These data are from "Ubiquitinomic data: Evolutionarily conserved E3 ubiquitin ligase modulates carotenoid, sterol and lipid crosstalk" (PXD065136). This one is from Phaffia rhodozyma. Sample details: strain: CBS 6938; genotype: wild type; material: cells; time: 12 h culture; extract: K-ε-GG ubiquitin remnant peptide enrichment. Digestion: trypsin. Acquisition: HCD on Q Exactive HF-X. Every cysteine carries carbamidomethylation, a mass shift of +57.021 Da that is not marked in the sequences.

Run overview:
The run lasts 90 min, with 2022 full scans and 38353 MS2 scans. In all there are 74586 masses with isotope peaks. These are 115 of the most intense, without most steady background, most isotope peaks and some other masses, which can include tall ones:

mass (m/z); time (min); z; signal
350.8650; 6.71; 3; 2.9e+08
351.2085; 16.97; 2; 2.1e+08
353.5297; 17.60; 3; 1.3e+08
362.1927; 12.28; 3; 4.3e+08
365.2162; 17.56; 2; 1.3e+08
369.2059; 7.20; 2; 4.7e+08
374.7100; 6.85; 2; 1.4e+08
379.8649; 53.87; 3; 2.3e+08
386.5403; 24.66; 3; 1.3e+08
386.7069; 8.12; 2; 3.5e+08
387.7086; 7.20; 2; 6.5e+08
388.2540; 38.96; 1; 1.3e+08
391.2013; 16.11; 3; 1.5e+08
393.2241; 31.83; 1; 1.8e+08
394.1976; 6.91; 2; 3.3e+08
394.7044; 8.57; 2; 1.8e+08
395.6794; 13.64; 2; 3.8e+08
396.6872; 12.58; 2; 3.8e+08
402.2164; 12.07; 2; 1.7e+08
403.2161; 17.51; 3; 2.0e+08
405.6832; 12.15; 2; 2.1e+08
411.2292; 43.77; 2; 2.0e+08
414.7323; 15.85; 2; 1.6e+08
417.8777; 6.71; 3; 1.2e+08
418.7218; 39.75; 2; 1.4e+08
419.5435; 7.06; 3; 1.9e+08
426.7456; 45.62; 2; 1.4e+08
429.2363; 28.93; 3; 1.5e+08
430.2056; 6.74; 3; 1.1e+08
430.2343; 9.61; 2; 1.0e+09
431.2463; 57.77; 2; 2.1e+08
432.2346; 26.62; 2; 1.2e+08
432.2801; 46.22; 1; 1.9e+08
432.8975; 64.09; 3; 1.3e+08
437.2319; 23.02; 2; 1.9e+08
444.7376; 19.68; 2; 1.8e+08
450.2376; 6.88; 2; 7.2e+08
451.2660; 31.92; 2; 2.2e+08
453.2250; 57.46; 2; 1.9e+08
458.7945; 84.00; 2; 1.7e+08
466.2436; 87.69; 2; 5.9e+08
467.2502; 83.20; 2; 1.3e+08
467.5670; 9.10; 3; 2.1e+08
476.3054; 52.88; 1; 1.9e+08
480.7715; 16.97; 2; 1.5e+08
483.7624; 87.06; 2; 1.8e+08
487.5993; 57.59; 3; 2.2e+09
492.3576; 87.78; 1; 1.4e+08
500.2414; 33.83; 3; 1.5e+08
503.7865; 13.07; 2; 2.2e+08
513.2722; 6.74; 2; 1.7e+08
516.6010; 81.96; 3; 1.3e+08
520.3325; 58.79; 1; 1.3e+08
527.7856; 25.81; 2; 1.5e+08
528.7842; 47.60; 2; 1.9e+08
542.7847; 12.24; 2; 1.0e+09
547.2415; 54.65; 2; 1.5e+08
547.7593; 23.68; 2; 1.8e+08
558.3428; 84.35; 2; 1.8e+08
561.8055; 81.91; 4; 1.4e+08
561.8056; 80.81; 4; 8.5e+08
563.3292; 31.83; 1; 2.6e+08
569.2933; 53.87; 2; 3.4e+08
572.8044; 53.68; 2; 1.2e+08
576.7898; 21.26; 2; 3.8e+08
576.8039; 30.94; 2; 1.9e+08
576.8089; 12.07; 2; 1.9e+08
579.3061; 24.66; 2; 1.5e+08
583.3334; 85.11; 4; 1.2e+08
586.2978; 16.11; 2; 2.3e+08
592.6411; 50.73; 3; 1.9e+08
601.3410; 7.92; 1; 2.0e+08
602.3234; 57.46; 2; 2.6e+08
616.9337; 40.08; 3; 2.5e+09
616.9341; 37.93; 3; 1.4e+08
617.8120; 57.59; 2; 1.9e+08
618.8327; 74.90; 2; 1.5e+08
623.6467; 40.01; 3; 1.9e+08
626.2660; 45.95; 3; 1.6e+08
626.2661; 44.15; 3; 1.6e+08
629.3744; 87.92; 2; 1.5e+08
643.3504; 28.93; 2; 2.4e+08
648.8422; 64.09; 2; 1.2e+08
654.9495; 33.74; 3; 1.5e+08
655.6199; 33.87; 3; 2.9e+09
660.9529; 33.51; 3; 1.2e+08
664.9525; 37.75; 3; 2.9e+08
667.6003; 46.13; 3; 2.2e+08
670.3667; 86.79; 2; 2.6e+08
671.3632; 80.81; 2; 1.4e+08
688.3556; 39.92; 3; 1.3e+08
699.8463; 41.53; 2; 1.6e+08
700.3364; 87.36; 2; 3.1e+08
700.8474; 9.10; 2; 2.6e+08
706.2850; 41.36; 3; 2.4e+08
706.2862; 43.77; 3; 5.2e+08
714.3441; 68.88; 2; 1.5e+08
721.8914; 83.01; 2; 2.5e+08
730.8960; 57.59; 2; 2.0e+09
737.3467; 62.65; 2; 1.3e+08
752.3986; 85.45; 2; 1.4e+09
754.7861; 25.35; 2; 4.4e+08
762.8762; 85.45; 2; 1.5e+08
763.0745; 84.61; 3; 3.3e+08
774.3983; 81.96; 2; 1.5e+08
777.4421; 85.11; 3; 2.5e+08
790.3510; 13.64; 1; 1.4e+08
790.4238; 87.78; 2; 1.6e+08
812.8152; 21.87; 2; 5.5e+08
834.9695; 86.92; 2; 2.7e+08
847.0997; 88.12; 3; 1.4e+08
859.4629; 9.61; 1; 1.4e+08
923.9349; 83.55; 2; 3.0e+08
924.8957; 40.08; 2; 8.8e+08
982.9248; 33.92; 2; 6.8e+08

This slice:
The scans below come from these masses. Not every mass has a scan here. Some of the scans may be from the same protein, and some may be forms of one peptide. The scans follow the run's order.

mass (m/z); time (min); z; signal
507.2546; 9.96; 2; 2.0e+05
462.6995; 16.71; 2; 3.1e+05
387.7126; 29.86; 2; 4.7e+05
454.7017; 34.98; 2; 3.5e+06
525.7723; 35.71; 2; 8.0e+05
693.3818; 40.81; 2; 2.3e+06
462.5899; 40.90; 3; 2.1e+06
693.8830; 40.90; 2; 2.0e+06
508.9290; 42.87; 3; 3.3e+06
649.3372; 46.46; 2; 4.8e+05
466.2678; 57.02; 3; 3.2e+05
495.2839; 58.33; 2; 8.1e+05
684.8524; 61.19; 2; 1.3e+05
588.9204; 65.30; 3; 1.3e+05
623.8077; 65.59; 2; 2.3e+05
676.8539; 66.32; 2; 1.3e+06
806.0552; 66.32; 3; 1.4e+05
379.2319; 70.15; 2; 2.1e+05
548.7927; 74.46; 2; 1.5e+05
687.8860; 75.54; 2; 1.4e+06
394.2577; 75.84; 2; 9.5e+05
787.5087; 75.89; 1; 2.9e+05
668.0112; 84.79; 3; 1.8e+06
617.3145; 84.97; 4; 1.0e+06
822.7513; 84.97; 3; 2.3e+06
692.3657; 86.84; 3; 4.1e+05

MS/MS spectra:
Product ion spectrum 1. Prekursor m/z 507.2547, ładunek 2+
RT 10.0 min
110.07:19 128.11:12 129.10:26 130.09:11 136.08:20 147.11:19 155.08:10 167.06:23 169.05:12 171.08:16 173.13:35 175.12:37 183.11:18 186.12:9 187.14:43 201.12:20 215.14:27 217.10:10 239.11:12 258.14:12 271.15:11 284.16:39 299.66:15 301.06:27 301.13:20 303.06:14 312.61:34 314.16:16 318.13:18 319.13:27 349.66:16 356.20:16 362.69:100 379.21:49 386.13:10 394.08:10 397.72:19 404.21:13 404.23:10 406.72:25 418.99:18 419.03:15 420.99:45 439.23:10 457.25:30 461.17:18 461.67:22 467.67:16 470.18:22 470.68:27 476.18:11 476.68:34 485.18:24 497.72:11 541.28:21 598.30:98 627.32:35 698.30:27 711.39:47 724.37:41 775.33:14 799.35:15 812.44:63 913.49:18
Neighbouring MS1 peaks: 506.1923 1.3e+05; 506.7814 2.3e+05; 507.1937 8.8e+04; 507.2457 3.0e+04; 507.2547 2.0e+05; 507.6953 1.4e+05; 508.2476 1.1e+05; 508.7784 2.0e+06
Best candidate: TSTPPNGPSR (strong)
Protein: ATP phosphoribosyltransferase (A0A0F7SEB5, Phaffia rhodozyma)
Fragment ions: 171.08 [b2-H2O+] | 175.12 [y1+] | 314.16 [y6++] | 362.69 [y7++] | 404.21 [y8-H2O++] | 627.32 [y6+] | 724.37 [y7+]
Likely co-fragmented peptide: VTTLGHTQR (2+), giving 201.12 [b2+] | 404.23 [y3+] | 541.28 [y4+] | 598.30 [y5+] | 711.39 [y6+] | 812.44 [y7+] | 913.49 [y8+]

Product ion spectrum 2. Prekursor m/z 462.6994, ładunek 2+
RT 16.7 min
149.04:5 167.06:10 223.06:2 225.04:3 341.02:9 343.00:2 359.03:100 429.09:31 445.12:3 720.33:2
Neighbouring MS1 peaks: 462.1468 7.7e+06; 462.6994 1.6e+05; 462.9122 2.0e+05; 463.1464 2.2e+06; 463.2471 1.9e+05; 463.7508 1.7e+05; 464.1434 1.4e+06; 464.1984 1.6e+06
Best candidate: GM[Oxidation]AEVMDR (weak)
Protein: ATP phosphoribosyltransferase (A0A0F7SEB5, Phaffia rhodozyma), if the peptide is right
Fragment ions: 720.33 [y6+]

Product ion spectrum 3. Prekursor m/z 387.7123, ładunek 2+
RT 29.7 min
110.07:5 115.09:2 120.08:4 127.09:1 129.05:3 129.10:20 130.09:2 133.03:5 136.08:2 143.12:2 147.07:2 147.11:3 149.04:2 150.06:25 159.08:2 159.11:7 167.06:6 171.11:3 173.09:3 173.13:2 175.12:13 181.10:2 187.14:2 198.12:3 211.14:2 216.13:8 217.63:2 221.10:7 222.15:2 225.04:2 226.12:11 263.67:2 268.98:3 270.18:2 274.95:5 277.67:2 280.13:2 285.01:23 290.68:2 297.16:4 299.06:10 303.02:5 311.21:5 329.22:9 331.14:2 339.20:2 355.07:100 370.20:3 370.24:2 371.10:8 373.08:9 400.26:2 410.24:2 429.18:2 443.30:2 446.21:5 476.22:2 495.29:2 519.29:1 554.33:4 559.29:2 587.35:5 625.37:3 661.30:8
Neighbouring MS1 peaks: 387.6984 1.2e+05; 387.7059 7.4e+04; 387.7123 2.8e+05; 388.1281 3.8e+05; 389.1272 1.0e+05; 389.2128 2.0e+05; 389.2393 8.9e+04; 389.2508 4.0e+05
Best candidate: SKLPQAM (strong)
Protein: ATP phosphoribosyltransferase (A0A0F7SEB5, Phaffia rhodozyma)
Fragment ions: 150.06 [y1+] | 198.12 [b2-H2O+] | 216.13 [b2+] | 221.10 [y2+] | 277.67 [b5++] | 311.21 [b3-H2O+] | 329.22 [b3+] | 331.14 [y3-H2O+] | 429.18 [y4-NH3+] | 446.21 [y4+] | 554.33 [b5+] | 559.29 [y5+] | 625.37 [b6+]

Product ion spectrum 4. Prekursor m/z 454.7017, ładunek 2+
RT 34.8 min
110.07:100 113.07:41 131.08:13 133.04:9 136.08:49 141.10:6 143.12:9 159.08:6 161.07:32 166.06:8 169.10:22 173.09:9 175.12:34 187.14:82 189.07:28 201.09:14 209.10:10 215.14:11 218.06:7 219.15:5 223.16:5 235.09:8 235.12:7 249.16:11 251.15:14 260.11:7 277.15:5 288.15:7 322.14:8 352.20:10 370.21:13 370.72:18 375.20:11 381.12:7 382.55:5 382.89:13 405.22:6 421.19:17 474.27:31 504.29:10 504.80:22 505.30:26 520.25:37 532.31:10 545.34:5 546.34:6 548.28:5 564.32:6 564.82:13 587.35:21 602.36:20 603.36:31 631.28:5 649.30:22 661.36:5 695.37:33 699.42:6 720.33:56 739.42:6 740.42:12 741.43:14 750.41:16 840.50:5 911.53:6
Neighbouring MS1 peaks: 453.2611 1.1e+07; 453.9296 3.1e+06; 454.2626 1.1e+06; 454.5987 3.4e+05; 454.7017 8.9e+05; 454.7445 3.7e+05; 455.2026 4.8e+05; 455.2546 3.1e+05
Best candidate: GMAEVMDR (very strong)
Protein: ATP phosphoribosyltransferase (A0A0F7SEB5, Phaffia rhodozyma)
Fragment ions: 161.07 [a2+] | 175.12 [y1+] | 189.07 [b2+] | 260.11 [b3+] | 421.19 [y3+] | 520.25 [y4+] | 631.28 [y5-H2O+] | 649.30 [y5+] | 720.33 [y6+]
Likely co-fragmented peptide: TLHPAVHGGILSR (3+), giving 215.14 [b2+] | 352.20 [b3+] | 545.34 [y5+] | 602.36 [y6+] | 739.42 [y7+]

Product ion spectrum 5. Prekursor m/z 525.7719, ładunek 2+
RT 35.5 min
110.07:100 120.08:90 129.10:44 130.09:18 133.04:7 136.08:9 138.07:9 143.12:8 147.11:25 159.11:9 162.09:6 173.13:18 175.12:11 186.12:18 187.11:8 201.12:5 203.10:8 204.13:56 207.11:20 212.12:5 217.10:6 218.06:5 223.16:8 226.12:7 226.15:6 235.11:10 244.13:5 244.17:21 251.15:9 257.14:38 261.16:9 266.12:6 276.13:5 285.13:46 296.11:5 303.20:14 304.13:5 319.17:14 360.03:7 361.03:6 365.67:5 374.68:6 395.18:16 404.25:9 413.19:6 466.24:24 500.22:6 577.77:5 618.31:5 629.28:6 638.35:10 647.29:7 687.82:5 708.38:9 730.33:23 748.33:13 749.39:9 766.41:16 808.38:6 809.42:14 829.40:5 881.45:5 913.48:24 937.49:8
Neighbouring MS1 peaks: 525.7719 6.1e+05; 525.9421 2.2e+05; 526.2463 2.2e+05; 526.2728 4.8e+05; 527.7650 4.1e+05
Best candidate: HFQSFTVGK (very strong)
Protein: Immunoglobulin-like fold (A0A0F7SLN1, Phaffia rhodozyma)
Fragment ions: 110.07 [immonium H] | 120.08 [immonium F] | 129.10 [y1-H2O+] | 130.09 [y1-NH3+] | 147.11 [y1+] | 173.13 [internal-TV-CO] | 186.12 [y2-H2O+] | 187.11 [y2-NH3+] | 201.12 [internal-TV] | 204.13 [y2+] | 207.11 [internal-SF-CO] | 217.10 [internal-SF-H2O] | 235.11 [internal-SF] | 257.14 [a2+] | 276.13 [internal-FQ] | 285.13 [b2+] | 303.20 [y3+] | 365.67 [b6-H2O++] | 374.68 [b6++] | 395.18 [b3-H2O+] | 404.25 [y4+] | 413.19 [b3+] | 500.22 [b4+] | 629.28 [b5-H2O+] | 638.35 [y6+] | 647.29 [b5+] | 730.33 [b6-H2O+] | 748.33 [b6+] | 766.41 [y7+] | 829.40 [b7-H2O+] | 913.48 [y8+]

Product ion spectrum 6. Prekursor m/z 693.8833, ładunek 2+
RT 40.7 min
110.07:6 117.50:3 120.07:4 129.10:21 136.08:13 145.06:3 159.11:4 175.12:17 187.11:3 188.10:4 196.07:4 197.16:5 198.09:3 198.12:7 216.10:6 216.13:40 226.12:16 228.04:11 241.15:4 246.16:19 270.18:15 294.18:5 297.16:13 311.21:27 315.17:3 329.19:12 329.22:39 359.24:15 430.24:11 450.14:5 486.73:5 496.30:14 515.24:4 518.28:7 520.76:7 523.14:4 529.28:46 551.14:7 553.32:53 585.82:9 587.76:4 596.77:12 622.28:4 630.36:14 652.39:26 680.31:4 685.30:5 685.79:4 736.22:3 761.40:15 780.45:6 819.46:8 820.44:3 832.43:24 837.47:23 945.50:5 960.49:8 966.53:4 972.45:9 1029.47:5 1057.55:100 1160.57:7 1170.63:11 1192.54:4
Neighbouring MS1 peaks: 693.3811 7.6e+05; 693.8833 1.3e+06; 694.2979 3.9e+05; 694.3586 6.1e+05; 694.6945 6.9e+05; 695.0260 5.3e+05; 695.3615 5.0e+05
Best candidate: SKLPQAMTVTPGR picked at isotope +1 (very strong)
Protein: ATP phosphoribosyltransferase (A0A0F7SEB5, Phaffia rhodozyma)
Fragment ions: 175.12 [y1+] | 198.12 [b2-H2O+] | 216.13 [b2+] | 226.12 [internal-PQ] | 297.16 [internal-PQA] | 311.21 [b3-H2O+] | 329.19 [y3+] | 329.22 [b3+] | 430.24 [y4+] | 520.76 [y10-NH3++] | 529.28 [y10++] | 585.82 [y11++] | 630.36 [y6+] | 761.40 [y7+] | 832.43 [y8+] | 960.49 [y9+] | 1057.55 [y10+] | 1170.63 [y11+]

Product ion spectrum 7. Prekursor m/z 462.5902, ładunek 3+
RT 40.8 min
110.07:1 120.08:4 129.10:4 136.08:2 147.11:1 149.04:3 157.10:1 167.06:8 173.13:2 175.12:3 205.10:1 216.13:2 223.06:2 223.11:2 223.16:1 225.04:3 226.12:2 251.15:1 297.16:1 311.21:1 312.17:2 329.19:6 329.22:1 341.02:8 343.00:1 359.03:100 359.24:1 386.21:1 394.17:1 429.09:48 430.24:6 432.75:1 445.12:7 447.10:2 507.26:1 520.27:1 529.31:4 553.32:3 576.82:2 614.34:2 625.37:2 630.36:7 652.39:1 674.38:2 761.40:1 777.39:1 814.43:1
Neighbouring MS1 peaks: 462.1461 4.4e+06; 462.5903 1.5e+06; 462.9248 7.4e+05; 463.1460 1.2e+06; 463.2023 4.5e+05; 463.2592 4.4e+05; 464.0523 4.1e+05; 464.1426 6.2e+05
Relative to scan 3, the neutral mass is about 611.34 Da heavier. Shared peaks include scan 3's b2+, b3+ and b6+. Shifted by that mass: that scan's y1+ to 761.40 (y7+ here).
Best candidate: SKLPQAMTVTPGR (very strong)
Protein: ATP phosphoribosyltransferase (A0A0F7SEB5, Phaffia rhodozyma)
Fragment ions: 175.12 [y1+] | 216.13 [b2+] | 311.21 [b3-H2O+] | 312.17 [y3-NH3+] | 329.19 [y3+] | 329.22 [b3+] | 430.24 [y4+] | 520.27 [y10-H2O++] | 529.31 [y5+] | 625.37 [b6+] | 630.36 [y6+] | 761.40 [y7+] | 814.43 [y8-H2O+]

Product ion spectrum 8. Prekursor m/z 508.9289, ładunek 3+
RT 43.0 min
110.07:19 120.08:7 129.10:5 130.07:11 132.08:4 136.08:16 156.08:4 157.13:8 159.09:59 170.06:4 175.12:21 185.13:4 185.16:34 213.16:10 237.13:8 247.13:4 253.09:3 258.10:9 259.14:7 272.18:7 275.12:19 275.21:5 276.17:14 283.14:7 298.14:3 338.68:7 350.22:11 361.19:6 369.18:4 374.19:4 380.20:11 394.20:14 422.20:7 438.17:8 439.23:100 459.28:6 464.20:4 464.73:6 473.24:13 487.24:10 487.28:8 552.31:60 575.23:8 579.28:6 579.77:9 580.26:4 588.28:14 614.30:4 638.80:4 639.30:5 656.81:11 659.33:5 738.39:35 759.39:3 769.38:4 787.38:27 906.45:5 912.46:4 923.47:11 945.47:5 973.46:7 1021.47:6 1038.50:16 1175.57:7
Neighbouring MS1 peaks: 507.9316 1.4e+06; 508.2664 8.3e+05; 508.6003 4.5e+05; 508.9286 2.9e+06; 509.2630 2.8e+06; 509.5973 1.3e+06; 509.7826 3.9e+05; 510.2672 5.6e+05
Best candidate: unidentified

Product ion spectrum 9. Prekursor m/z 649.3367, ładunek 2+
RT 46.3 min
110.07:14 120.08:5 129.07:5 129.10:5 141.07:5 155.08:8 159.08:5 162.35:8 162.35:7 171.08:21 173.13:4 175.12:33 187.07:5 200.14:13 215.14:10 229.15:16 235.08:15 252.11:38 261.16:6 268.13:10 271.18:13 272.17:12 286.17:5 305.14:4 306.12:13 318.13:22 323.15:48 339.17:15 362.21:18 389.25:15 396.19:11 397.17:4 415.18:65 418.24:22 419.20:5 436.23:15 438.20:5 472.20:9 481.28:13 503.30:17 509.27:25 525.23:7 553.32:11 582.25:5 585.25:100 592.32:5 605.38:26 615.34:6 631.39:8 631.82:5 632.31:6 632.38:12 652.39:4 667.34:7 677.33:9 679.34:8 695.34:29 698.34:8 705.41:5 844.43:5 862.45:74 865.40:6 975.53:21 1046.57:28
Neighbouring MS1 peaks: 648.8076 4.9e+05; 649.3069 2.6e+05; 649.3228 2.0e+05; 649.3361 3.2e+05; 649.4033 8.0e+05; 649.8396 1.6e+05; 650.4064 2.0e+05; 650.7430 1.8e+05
Best candidate: NHALPMTSLASR (strong)
Protein: F1-ATP synthase assembly protein (A0A0F7SQV3, Phaffia rhodozyma)
Fragment ions: 110.07 [immonium H] | 175.12 [y1+] | 235.08 [b2-NH3+] | 252.11 [b2+] | 305.14 [b3-H2O+] | 306.12 [b3-NH3+] | 323.15 [b3+] | 419.20 [b4-NH3+] | 436.23 [b4+] | 592.32 [y11++] | 844.43 [y8-H2O+] | 862.45 [y8+] | 975.53 [y9+] | 1046.57 [y10+]

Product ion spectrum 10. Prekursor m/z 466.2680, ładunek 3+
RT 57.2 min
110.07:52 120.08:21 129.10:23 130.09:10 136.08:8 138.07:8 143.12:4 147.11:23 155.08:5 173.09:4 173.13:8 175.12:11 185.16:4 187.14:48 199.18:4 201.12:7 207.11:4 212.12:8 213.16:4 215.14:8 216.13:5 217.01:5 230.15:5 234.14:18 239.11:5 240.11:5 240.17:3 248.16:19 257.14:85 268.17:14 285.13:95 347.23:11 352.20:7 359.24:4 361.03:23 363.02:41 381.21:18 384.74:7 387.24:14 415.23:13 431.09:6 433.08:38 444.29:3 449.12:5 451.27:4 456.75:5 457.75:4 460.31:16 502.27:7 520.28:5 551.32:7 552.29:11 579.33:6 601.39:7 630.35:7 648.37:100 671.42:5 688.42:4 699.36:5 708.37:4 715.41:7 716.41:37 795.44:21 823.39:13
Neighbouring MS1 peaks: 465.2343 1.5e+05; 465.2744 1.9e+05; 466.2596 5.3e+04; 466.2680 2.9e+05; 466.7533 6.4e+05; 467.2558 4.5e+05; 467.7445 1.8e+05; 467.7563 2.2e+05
Best candidate: LTHVGAEDILVTK picked at isotope +1 (very strong)
Protein: ATP phosphoribosyltransferase (A0A0F7SEB5, Phaffia rhodozyma)
Fragment ions: 110.07 [immonium H] | 129.10 [y1-H2O+] | 130.09 [y1-NH3+] | 147.11 [y1+] | 187.14 [a2+] | 215.14 [b2+] | 230.15 [y2-H2O+] | 248.16 [y2+] | 347.23 [y3+] | 352.20 [b3+] | 451.27 [b4+] | 460.31 [y4+] | 579.33 [b6+] | 688.42 [y6+] | 708.37 [b7+] | 823.39 [b8+]

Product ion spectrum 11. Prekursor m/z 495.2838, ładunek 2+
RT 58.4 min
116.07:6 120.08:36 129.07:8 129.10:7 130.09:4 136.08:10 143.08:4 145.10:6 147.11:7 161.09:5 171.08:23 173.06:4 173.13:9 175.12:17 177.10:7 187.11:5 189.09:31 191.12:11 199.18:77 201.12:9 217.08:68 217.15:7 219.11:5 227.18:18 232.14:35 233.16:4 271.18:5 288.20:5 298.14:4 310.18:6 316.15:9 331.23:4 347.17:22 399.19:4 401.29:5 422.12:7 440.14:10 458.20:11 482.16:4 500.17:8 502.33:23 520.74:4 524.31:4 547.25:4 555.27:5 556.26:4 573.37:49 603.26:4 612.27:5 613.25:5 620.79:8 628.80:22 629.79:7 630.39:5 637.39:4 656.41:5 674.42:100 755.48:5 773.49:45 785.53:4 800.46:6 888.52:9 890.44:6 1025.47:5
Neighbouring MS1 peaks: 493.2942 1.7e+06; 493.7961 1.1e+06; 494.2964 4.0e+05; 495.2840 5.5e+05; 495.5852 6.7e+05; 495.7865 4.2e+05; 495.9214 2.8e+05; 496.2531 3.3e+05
Best candidate: TDVTATLLR (very strong)
Protein: F1-ATP synthase assembly protein (A0A0F7SQV3, Phaffia rhodozyma)
Fragment ions: 173.13 [internal-VT-CO] | 175.12 [y1+] | 189.09 [a2+] | 199.18 [internal-LL-CO] | 201.12 [internal-VT] | 217.08 [b2+] | 227.18 [internal-LL] | 271.18 [y2-NH3+] | 288.20 [y2+] | 298.14 [b3-H2O+] | 316.15 [b3+] | 399.19 [b4-H2O+] | 401.29 [y3+] | 502.33 [y4+] | 573.37 [y5+] | 656.41 [y6-H2O+] | 674.42 [y6+] | 755.48 [y7-H2O+] | 773.49 [y7+] | 888.52 [y8+]

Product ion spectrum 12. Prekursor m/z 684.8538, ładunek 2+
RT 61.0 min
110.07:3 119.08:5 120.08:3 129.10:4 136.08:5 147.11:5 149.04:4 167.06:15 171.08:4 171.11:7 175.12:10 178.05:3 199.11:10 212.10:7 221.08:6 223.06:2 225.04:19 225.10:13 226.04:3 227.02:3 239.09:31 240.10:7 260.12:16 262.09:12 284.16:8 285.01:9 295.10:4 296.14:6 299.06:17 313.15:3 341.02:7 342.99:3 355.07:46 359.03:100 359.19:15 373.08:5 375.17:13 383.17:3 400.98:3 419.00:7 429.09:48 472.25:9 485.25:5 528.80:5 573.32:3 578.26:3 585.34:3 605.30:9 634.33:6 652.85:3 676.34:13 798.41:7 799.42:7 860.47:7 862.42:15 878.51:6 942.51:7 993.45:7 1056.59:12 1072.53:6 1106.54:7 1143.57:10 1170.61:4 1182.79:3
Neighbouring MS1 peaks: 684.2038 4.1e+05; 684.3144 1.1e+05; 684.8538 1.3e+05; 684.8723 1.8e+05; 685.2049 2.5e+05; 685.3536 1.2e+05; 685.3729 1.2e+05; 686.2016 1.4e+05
Best candidate: TPGGNPLM[Oxidation]IPAER (strong)
Protein: F1-ATP synthase assembly protein (A0A0F7SQV3, Phaffia rhodozyma)
Fragment ions: 171.11 [a2+] | 175.12 [y1+] | 199.11 [b2+] | 313.15 [b4+] | 472.25 [y4+] | 585.34 [y5+] | 634.33 [y12++] | 652.85 [prec-CH4SO++] | 676.34 [prec-NH3++] | 878.51 [y8-CH4SO+] | 942.51 [y8+]
Likely co-fragmented peptide: TCLMWAGANSTR (2+), giving 262.09 [b2+] | 375.17 [b3+] | 605.30 [y6+] | 862.42 [y8+] | 993.45 [y9+] | 1106.54 [y10+]

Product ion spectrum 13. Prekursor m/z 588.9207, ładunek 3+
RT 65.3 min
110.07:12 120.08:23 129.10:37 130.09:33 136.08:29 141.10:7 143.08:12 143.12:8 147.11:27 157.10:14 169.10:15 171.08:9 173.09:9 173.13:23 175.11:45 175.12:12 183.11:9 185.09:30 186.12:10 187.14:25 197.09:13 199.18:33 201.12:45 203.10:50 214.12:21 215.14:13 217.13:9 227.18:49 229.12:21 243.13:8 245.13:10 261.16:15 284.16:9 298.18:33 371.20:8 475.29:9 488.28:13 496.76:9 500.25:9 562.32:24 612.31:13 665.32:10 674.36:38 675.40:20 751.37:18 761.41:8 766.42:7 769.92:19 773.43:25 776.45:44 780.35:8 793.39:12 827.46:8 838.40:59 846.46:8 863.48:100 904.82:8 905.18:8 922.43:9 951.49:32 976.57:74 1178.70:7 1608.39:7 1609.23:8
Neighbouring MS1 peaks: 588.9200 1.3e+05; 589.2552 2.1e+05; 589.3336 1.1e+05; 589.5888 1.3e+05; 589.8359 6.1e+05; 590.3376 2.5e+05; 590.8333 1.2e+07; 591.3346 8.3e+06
Best candidate: no confident match
Some peaks fit a peptide that may have been co-isolated: TTLSTLSNTLK (2+), giving 147.11 [y1+] | 203.10 [b2+] | 475.29 [y4+] | 562.32 [y5+] | 675.40 [y6+] | 776.45 [y7+] | 863.48 [y8+] | 976.57 [y9+]

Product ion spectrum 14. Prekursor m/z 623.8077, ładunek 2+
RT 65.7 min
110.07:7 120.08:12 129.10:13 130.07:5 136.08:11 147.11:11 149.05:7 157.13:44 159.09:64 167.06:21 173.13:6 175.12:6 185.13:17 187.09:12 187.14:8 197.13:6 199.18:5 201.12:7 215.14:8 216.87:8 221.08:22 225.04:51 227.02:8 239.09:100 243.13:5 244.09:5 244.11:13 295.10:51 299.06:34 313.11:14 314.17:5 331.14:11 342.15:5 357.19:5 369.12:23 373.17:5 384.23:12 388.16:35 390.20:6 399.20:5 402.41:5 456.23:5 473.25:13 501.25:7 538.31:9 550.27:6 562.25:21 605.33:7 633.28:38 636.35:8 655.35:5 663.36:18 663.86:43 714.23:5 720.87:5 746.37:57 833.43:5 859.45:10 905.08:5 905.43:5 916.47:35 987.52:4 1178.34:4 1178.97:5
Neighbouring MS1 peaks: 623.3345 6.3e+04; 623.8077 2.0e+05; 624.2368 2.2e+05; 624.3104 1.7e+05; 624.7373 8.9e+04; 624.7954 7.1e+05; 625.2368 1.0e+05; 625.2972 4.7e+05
Best candidate: SGWGIIAGDQDK (very strong)
Protein: CsbD-like (A0A0F7SGV5, Phaffia rhodozyma)
Fragment ions: 129.10 [y1-H2O+] | 147.11 [y1+] | 159.09 [immonium W] | 244.09 [internal-AGD] | 331.14 [b3+] | 357.19 [internal-WGI] | 373.17 [y3-NH3+] | 388.16 [b4+] | 390.20 [y3+] | 473.25 [a5+] | 501.25 [b5+] | 562.25 [y5+] | 633.28 [y6+] | 746.37 [y7+] | 859.45 [y8+] | 916.47 [y9+]

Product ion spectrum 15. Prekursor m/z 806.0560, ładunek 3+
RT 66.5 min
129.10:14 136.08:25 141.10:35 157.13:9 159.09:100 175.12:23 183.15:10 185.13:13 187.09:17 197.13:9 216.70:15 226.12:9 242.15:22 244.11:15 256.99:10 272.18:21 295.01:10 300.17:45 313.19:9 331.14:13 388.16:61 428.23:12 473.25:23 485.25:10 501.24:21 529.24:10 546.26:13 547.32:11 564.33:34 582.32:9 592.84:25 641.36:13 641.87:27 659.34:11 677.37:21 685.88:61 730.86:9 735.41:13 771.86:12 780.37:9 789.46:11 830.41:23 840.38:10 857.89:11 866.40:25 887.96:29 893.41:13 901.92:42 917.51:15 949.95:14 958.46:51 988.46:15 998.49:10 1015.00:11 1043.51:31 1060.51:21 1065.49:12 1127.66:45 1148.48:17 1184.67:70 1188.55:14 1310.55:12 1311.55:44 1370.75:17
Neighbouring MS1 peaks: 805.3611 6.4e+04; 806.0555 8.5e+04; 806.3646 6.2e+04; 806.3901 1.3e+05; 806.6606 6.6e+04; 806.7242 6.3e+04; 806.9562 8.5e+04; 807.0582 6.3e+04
Compared with scan 14, this peptide measures about 1169.55 Da heavier. Shared peaks include that scan's b3+, b4+ and b5+.
Best candidate: SGWGIIAGDQDKQTEGNLQNER (very strong)
Protein: CsbD-like (A0A0F7SGV5, Phaffia rhodozyma)
Fragment ions: 159.09 [immonium W] | 175.12 [y1+] | 242.15 [internal-IAG] | 331.14 [b3+] | 388.16 [b4+] | 473.25 [a5+] | 501.24 [b5+] | 529.24 [y4-NH3+] | 546.26 [y4+] | 659.34 [y5+] | 771.86 [y13-NH3++] | 780.37 [y13++] | 830.41 [y7+] | 857.89 [y15-NH3++] | 866.40 [y15++] | 893.41 [y16-NH3++] | 901.92 [y16++] | 949.95 [y17-NH3++] | 958.46 [y17++] | 1015.00 [y18++] | 1043.51 [y19++] | 1060.51 [y9+] | 1188.55 [y10+]

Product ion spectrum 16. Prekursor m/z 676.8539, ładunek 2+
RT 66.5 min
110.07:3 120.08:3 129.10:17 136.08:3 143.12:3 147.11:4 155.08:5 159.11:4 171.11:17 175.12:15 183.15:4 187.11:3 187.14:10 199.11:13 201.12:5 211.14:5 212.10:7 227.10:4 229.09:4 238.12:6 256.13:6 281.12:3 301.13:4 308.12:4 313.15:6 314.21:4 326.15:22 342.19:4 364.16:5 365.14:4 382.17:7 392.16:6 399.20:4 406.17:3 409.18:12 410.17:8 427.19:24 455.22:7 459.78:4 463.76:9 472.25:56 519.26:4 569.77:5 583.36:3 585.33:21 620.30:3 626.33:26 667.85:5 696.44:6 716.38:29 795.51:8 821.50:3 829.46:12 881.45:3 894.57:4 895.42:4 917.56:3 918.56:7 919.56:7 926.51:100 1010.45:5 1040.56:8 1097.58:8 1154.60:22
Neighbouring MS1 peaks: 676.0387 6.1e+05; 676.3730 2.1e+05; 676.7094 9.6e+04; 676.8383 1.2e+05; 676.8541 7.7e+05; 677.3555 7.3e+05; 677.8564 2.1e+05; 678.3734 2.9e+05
Relative to scan 12, the neutral mass is about 16.00 Da lighter. Shared peaks include scan 12's b2+, b4+, y1+, y4+ and y5+. Shifted by that mass, divided by the ion's charge: scan 12's y8+ to 926.51, y12++ to 626.33.
Best candidate: TPGGNPLMIPAER (very strong)
Protein: F1-ATP synthase assembly protein (A0A0F7SQV3, Phaffia rhodozyma)
Fragment ions: 155.08 [internal-PG] | 171.11 [a2+] | 175.12 [y1+] | 183.15 [internal-PL-CO] | 199.11 [b2+] | 211.14 [internal-PL] | 212.10 [internal-NP] | 229.09 [internal-GGN] | 238.12 [b3-H2O+] | 256.13 [b3+] | 313.15 [b4+] | 326.15 [internal-PGGN] | 342.19 [internal-PLM] | 399.20 [a5+] | 409.18 [b5-H2O+] | 410.17 [b5-NH3+] | 427.19 [b5+] | 455.22 [y4-NH3+] | 463.76 [y8++] | 472.25 [y4+] | 585.33 [y5+] | 620.30 [b7-NH3+] | 626.33 [y12++] | 667.85 [prec-H2O++] | 716.38 [y6+] | 829.46 [y7+] | 881.45 [b9+] | 926.51 [y8+] | 1040.56 [y9+] | 1097.58 [y10+] | 1154.60 [y11+]

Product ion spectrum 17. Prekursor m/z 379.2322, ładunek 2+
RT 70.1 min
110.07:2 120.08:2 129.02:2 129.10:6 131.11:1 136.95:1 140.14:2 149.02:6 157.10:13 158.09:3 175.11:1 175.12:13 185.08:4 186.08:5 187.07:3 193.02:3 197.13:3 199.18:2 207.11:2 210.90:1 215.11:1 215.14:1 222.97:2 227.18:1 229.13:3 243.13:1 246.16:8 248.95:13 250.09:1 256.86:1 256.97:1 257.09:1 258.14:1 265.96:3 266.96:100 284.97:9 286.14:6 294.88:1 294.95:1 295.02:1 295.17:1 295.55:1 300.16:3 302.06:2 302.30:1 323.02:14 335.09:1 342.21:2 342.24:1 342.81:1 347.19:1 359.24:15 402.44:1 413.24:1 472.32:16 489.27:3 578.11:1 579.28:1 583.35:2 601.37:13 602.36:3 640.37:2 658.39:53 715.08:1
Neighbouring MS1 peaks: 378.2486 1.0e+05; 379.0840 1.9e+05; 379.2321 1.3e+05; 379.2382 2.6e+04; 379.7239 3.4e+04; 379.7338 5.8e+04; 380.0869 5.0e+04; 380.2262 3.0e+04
Best candidate: AVDLLAR (very weak)
Protein: Kinase-like protein (A0A0F7SET6, Phaffia rhodozyma), if the peptide is right
Fragment ions: 158.09 [y1-NH3+] | 175.12 [y1+] | 229.13 [y2-NH3+] | 246.16 [y2+] | 258.14 [a3+] | 286.14 [b3+] | 342.21 [y3-NH3+] | 359.24 [y3+] | 472.32 [y4+]

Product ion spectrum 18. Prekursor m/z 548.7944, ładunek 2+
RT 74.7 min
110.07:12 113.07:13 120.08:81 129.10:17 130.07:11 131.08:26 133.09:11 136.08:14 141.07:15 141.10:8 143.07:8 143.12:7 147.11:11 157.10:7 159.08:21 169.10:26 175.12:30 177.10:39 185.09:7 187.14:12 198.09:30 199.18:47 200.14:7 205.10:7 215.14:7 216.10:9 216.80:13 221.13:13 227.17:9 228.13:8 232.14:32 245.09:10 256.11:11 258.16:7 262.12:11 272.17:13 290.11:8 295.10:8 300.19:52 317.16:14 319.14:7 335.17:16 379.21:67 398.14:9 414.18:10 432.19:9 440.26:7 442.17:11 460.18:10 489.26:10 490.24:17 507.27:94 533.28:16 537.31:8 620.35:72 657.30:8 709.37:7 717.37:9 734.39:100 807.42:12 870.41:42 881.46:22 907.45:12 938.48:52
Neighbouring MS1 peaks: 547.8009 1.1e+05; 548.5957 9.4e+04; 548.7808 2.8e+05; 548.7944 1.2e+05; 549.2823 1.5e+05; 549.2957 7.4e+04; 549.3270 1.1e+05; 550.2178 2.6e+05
Best candidate: unassigned
Some peaks fit a peptide that may have been co-isolated: GTGFNLQFGR (2+), giving 159.08 [b2+] | 175.12 [y1+] | 216.10 [b3+] | 232.14 [y2+] | 379.21 [y3+] | 507.27 [y4+] | 620.35 [y5+] | 734.39 [y6+] | 881.46 [y7+] | 938.48 [y8+]

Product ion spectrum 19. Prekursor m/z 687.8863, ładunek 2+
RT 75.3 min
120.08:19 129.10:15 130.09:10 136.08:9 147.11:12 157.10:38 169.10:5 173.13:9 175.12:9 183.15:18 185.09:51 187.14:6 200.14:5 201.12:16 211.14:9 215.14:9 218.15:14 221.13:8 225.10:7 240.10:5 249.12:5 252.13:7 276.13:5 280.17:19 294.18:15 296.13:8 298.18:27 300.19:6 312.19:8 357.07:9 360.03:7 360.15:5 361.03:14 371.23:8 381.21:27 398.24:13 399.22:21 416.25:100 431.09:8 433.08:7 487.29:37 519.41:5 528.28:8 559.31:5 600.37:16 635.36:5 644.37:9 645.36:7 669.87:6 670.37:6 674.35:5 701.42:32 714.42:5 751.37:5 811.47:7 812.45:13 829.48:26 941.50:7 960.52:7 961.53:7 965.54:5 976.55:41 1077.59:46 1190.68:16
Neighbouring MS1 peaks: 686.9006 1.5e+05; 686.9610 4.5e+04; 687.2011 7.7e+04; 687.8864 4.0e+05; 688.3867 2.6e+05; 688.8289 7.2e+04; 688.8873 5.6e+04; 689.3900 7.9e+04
Best candidate: SPLTFQTLAPTAK (very strong)
Protein: Acyl-protein thioesterase 1 (A0A0F7SFF5, Phaffia rhodozyma)
Fragment ions: 120.08 [immonium F] | 129.10 [y1-H2O+] | 130.09 [y1-NH3+] | 147.11 [y1+] | 157.10 [a2+] | 169.10 [internal-AP] | 183.15 [internal-PL-CO] | 185.09 [b2+] | 187.14 [internal-LT-CO] | 200.14 [y2-H2O+] | 201.12 [y2-NH3+] | 211.14 [internal-PL] | 215.14 [internal-LT] | 218.15 [y2+] | 221.13 [internal-TF-CO] | 249.12 [internal-TF] | 276.13 [internal-FQ] | 280.17 [b3-H2O+] | 294.18 [internal-PLT-H2O] | 298.18 [b3+] | 312.19 [internal-PLT] | 371.23 [a4+] | 381.21 [b4-H2O+] | 398.24 [y4-H2O+] | 399.22 [b4+] | 416.25 [y4+] | 487.29 [y5+] | 528.28 [b5-H2O+] | 600.37 [y6+] | 635.36 [y12-H2O++] | 644.37 [y12++] | 674.35 [b6+] | 701.42 [y7+] | 811.47 [y8-H2O+] | 812.45 [y8-NH3+] | 829.48 [y8+] | 941.50 [b9-H2O+] | 976.55 [y9+] | 1077.59 [y10+] | 1190.68 [y11+]

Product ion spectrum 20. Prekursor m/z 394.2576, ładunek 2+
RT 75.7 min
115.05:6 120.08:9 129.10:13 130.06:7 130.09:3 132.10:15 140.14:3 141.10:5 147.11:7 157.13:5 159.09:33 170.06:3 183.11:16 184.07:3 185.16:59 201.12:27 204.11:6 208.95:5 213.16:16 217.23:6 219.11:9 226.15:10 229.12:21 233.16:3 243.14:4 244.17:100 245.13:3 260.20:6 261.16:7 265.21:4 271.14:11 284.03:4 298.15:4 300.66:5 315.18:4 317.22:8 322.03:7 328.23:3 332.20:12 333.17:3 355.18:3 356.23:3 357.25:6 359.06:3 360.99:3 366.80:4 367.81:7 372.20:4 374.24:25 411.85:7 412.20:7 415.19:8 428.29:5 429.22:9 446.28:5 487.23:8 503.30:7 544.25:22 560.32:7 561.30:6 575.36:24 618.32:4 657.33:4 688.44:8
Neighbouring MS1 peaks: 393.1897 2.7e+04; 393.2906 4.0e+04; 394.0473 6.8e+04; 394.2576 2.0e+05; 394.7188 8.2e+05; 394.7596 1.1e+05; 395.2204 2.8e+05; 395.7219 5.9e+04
Best candidate: VLFAIPK (very strong)
Protein: ATP phosphoribosyltransferase (A0A0F7SEB5, Phaffia rhodozyma)
Fragment ions: 120.08 [immonium F] | 129.10 [y1-H2O+] | 130.09 [y1-NH3+] | 147.11 [y1+] | 185.16 [a2+] | 213.16 [b2+] | 226.15 [y2-H2O+] | 244.17 [y2+] | 332.20 [internal-LFA] | 357.25 [y3+] | 428.29 [y4+] | 575.36 [y5+] | 688.44 [y6+]

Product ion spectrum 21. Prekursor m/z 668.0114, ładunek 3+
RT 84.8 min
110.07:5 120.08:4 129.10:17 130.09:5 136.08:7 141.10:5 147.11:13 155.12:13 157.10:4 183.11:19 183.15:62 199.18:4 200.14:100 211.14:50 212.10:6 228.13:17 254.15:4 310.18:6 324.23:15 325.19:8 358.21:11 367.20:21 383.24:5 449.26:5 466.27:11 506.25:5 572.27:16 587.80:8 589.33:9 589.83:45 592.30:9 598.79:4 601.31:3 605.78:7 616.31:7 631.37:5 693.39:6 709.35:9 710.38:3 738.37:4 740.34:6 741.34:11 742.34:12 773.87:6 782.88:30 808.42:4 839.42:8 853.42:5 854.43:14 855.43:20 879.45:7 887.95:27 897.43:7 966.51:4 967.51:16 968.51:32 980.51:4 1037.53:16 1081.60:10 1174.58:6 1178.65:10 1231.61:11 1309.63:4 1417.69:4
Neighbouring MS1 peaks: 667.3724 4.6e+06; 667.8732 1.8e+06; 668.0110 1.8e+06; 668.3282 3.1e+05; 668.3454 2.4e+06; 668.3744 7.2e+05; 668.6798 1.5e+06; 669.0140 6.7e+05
Best candidate: NLPIFWGHGTADQVVGYK (very strong)
Protein: Acyl-protein thioesterase 1 (A0A0F7SFF5, Phaffia rhodozyma)
Fragment ions: 110.07 [immonium H] | 120.08 [immonium F] | 129.10 [y1-H2O+] | 130.09 [y1-NH3+] | 136.08 [immonium Y] | 147.11 [y1+] | 183.15 [internal-LP-CO] | 200.14 [a2+] | 211.14 [internal-LP] | 228.13 [b2+] | 310.18 [y2+] | 324.23 [internal-LPI] | 325.19 [b3+] | 358.21 [internal-PIF] | 367.20 [y3+] | 466.27 [y4+] | 587.80 [y11++] | 592.30 [y16+++] | 601.31 [internal-PIFWG] | 616.31 [y12++] | 693.39 [y6+] | 709.35 [y13++] | 738.37 [internal-PIFWGH] | 773.87 [y14-H2O++] | 782.88 [y14++] | 808.42 [y7+] | 839.42 [y15++] | 879.45 [y8+] | 887.95 [y16++] | 980.51 [y9+] | 1037.53 [y10+] | 1174.58 [y11+] | 1231.61 [y12+] | 1309.63 [b12+] | 1417.69 [y13+]
Likely co-fragmented peptide: GVPLLICQSFAK (2+), giving 157.10 [b2+] | 254.15 [b3+] | 740.34 [y6+] | 853.42 [y7+] | 966.51 [y8+]

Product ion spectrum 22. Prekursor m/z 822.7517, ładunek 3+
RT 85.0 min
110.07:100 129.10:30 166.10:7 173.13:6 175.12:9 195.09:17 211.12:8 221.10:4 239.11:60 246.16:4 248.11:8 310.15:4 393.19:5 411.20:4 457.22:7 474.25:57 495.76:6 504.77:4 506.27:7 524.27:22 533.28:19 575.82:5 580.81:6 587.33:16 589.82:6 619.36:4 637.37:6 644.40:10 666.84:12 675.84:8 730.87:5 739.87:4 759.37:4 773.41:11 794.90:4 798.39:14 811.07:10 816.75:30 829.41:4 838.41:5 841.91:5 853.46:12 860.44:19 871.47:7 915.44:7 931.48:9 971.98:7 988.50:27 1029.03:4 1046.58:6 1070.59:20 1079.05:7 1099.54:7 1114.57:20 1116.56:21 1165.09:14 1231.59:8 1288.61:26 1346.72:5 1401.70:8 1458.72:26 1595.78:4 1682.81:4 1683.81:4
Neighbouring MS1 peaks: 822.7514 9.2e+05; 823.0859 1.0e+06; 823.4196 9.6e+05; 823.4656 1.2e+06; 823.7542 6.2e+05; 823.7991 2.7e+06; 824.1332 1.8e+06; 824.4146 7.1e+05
Best candidate: HTATIIFSHGLGDQGASWLPMAR (very strong)
Protein: Acyl-protein thioesterase 1 (A0A0F7SFF5, Phaffia rhodozyma)
Fragment ions: 110.07 [immonium H] | 175.12 [y1+] | 195.09 [internal-HG] | 211.12 [a2+] | 221.10 [b2-H2O+] | 239.11 [b2+] | 246.16 [y2+] | 310.15 [b3+] | 393.19 [b4-H2O+] | 411.20 [b4+] | 457.22 [y4-NH3+] | 474.25 [y4+] | 495.76 [b9-H2O++] | 504.77 [b9++] | 506.27 [b5-H2O+] | 533.28 [b10++] | 580.81 [b11-H2O++] | 587.33 [y5+] | 589.82 [b11++] | 619.36 [b6-H2O+] | 637.37 [b6+] | 666.84 [b13-H2O++] | 675.84 [b13++] | 730.87 [b14-H2O++] | 739.87 [b14++] | 759.37 [b15-H2O++] | 773.41 [y6+] | 794.90 [b16-H2O++] | 798.39 [y15++] | 816.75 [prec-H2O+++] | 838.41 [b17-H2O++] | 841.91 [y16++] | 853.46 [b8-H2O+] | 860.44 [y7+] | 871.47 [b8+] | 915.44 [y17++] | 931.48 [y8+] | 971.98 [y18++] | 988.50 [y9+] | 1079.05 [y20++] | 1099.54 [y10-NH3+] | 1114.57 [y21++] | 1116.56 [y10+] | 1165.09 [y22++] | 1231.59 [y11+] | 1288.61 [y12+] | 1401.70 [y13+] | 1458.72 [y14+] | 1595.78 [y15+] | 1682.81 [y16+] | 1683.81 [y16+ iso1]

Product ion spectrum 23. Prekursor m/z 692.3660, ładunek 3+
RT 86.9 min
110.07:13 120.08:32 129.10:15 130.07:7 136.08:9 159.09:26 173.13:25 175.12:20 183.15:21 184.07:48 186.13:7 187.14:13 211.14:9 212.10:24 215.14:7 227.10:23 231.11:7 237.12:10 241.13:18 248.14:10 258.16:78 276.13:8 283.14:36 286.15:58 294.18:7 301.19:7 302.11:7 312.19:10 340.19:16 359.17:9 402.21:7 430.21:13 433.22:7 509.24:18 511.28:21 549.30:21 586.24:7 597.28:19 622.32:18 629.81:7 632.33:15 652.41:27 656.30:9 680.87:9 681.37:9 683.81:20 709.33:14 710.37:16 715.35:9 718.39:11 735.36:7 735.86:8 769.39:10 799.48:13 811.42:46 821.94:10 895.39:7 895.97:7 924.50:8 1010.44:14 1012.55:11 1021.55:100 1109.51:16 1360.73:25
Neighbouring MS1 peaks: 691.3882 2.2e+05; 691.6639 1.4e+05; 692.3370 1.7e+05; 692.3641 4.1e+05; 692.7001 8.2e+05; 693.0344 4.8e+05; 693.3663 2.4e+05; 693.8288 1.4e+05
Best candidate: WVFPNAPEIPITLNNGHR (very strong)
Protein: Acyl-protein thioesterase 1 (A0A0F7SFF5, Phaffia rhodozyma)
Fragment ions: 110.07 [immonium H] | 120.08 [immonium F] | 159.09 [immonium W] | 175.12 [y1+] | 183.15 [internal-IP-CO] | 187.14 [internal-IT-CO] | 211.14 [internal-IP] | 212.10 [internal-PN] | 215.14 [internal-IT] | 227.10 [internal-PE] | 258.16 [a2+] | 283.14 [internal-PNA] | 286.15 [b2+] | 294.18 [internal-PIT-H2O] | 312.19 [internal-PIT] | 340.19 [internal-PEI] | 359.17 [internal-FPN] | 430.21 [internal-FPNA] | 433.22 [b3+] | 509.24 [internal-PNAPE] | 511.28 [y9++] | 597.28 [y5+] | 622.32 [internal-PNAPEI] | 680.87 [y12++] | 681.37 [y12++ iso1] | 710.37 [y6+] | 715.35 [b6+] | 811.42 [y7+] | 821.94 [y15++] | 924.50 [y8+] | 1021.55 [y9+] | 1360.73 [y12+]

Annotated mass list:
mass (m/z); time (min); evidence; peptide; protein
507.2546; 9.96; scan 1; TSTPPNGPSR; ATP phosphoribosyltransferase (A0A0F7SEB5)
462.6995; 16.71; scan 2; GM[Oxidation]AEVMDR (uncertain); ATP phosphoribosyltransferase (A0A0F7SEB5), if the peptide is right
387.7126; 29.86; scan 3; SKLPQAM; ATP phosphoribosyltransferase (A0A0F7SEB5)
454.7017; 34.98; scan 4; GMAEVMDR; ATP phosphoribosyltransferase (A0A0F7SEB5)
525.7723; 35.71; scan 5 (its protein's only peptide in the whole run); HFQSFTVGK; Immunoglobulin-like fold (A0A0F7SLN1) (rests on one peptide)
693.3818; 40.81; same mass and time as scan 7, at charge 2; SKLPQAMTVTPGR; ATP phosphoribosyltransferase (A0A0F7SEB5)
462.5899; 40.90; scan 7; SKLPQAMTVTPGR; ATP phosphoribosyltransferase (A0A0F7SEB5)
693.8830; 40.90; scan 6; SKLPQAMTVTPGR picked at isotope +1; ATP phosphoribosyltransferase (A0A0F7SEB5)
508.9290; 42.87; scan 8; unlabelled; -
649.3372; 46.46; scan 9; NHALPMTSLASR; F1-ATP synthase assembly protein (A0A0F7SQV3)
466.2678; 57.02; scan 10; LTHVGAEDILVTK picked at isotope +1; ATP phosphoribosyltransferase (A0A0F7SEB5)
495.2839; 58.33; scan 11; TDVTATLLR; F1-ATP synthase assembly protein (A0A0F7SQV3)
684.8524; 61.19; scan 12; TPGGNPLM[Oxidation]IPAER; F1-ATP synthase assembly protein (A0A0F7SQV3)
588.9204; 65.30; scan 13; unlabelled; -
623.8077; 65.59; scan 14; SGWGIIAGDQDK; CsbD-like (A0A0F7SGV5)
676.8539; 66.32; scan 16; TPGGNPLMIPAER; F1-ATP synthase assembly protein (A0A0F7SQV3)
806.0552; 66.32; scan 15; SGWGIIAGDQDKQTEGNLQNER; CsbD-like (A0A0F7SGV5)
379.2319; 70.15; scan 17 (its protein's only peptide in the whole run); AVDLLAR (only a guess); Kinase-like protein (A0A0F7SET6), if the peptide is right (rests on one peptide)
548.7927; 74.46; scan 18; unlabelled; -
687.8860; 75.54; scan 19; SPLTFQTLAPTAK; Acyl-protein thioesterase 1 (A0A0F7SFF5)
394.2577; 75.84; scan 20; VLFAIPK; ATP phosphoribosyltransferase (A0A0F7SEB5)
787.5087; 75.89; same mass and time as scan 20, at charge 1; VLFAIPK; ATP phosphoribosyltransferase (A0A0F7SEB5)
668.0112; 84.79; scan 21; NLPIFWGHGTADQVVGYK; Acyl-protein thioesterase 1 (A0A0F7SFF5)
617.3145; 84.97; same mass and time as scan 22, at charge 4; HTATIIFSHGLGDQGASWLPMAR; Acyl-protein thioesterase 1 (A0A0F7SFF5)
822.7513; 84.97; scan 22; HTATIIFSHGLGDQGASWLPMAR; Acyl-protein thioesterase 1 (A0A0F7SFF5)
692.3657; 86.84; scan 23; WVFPNAPEIPITLNNGHR; Acyl-protein thioesterase 1 (A0A0F7SFF5)

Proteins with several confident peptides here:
- Scans 1, 3, 4, 6, 7, 10 and 20: 6 peptides of ATP phosphoribosyltransferase (A0A0F7SEB5, Phaffia rhodozyma). These scans cover residues 2-11, 31-37, 265-277 and 301-321 of its 327 residues. Scan 2 may belong here too.
- Scans 9, 11, 12 and 16: 3 peptides of F1-ATP synthase assembly protein (A0A0F7SQV3, Phaffia rhodozyma). These scans cover residues 121-133, 153-164 and 184-192 of its 336 residues.
- Scans 14 and 15: 2 peptides of CsbD-like (A0A0F7SGV5, Phaffia rhodozyma). These scans cover residues 70-91 of its 146 residues.
- Scans 19, 21, 22 and 23: 4 peptides of Acyl-protein thioesterase 1 (A0A0F7SFF5, Phaffia rhodozyma). These scans cover residues 2-37, 48-65 and 170-187 of its 244 residues.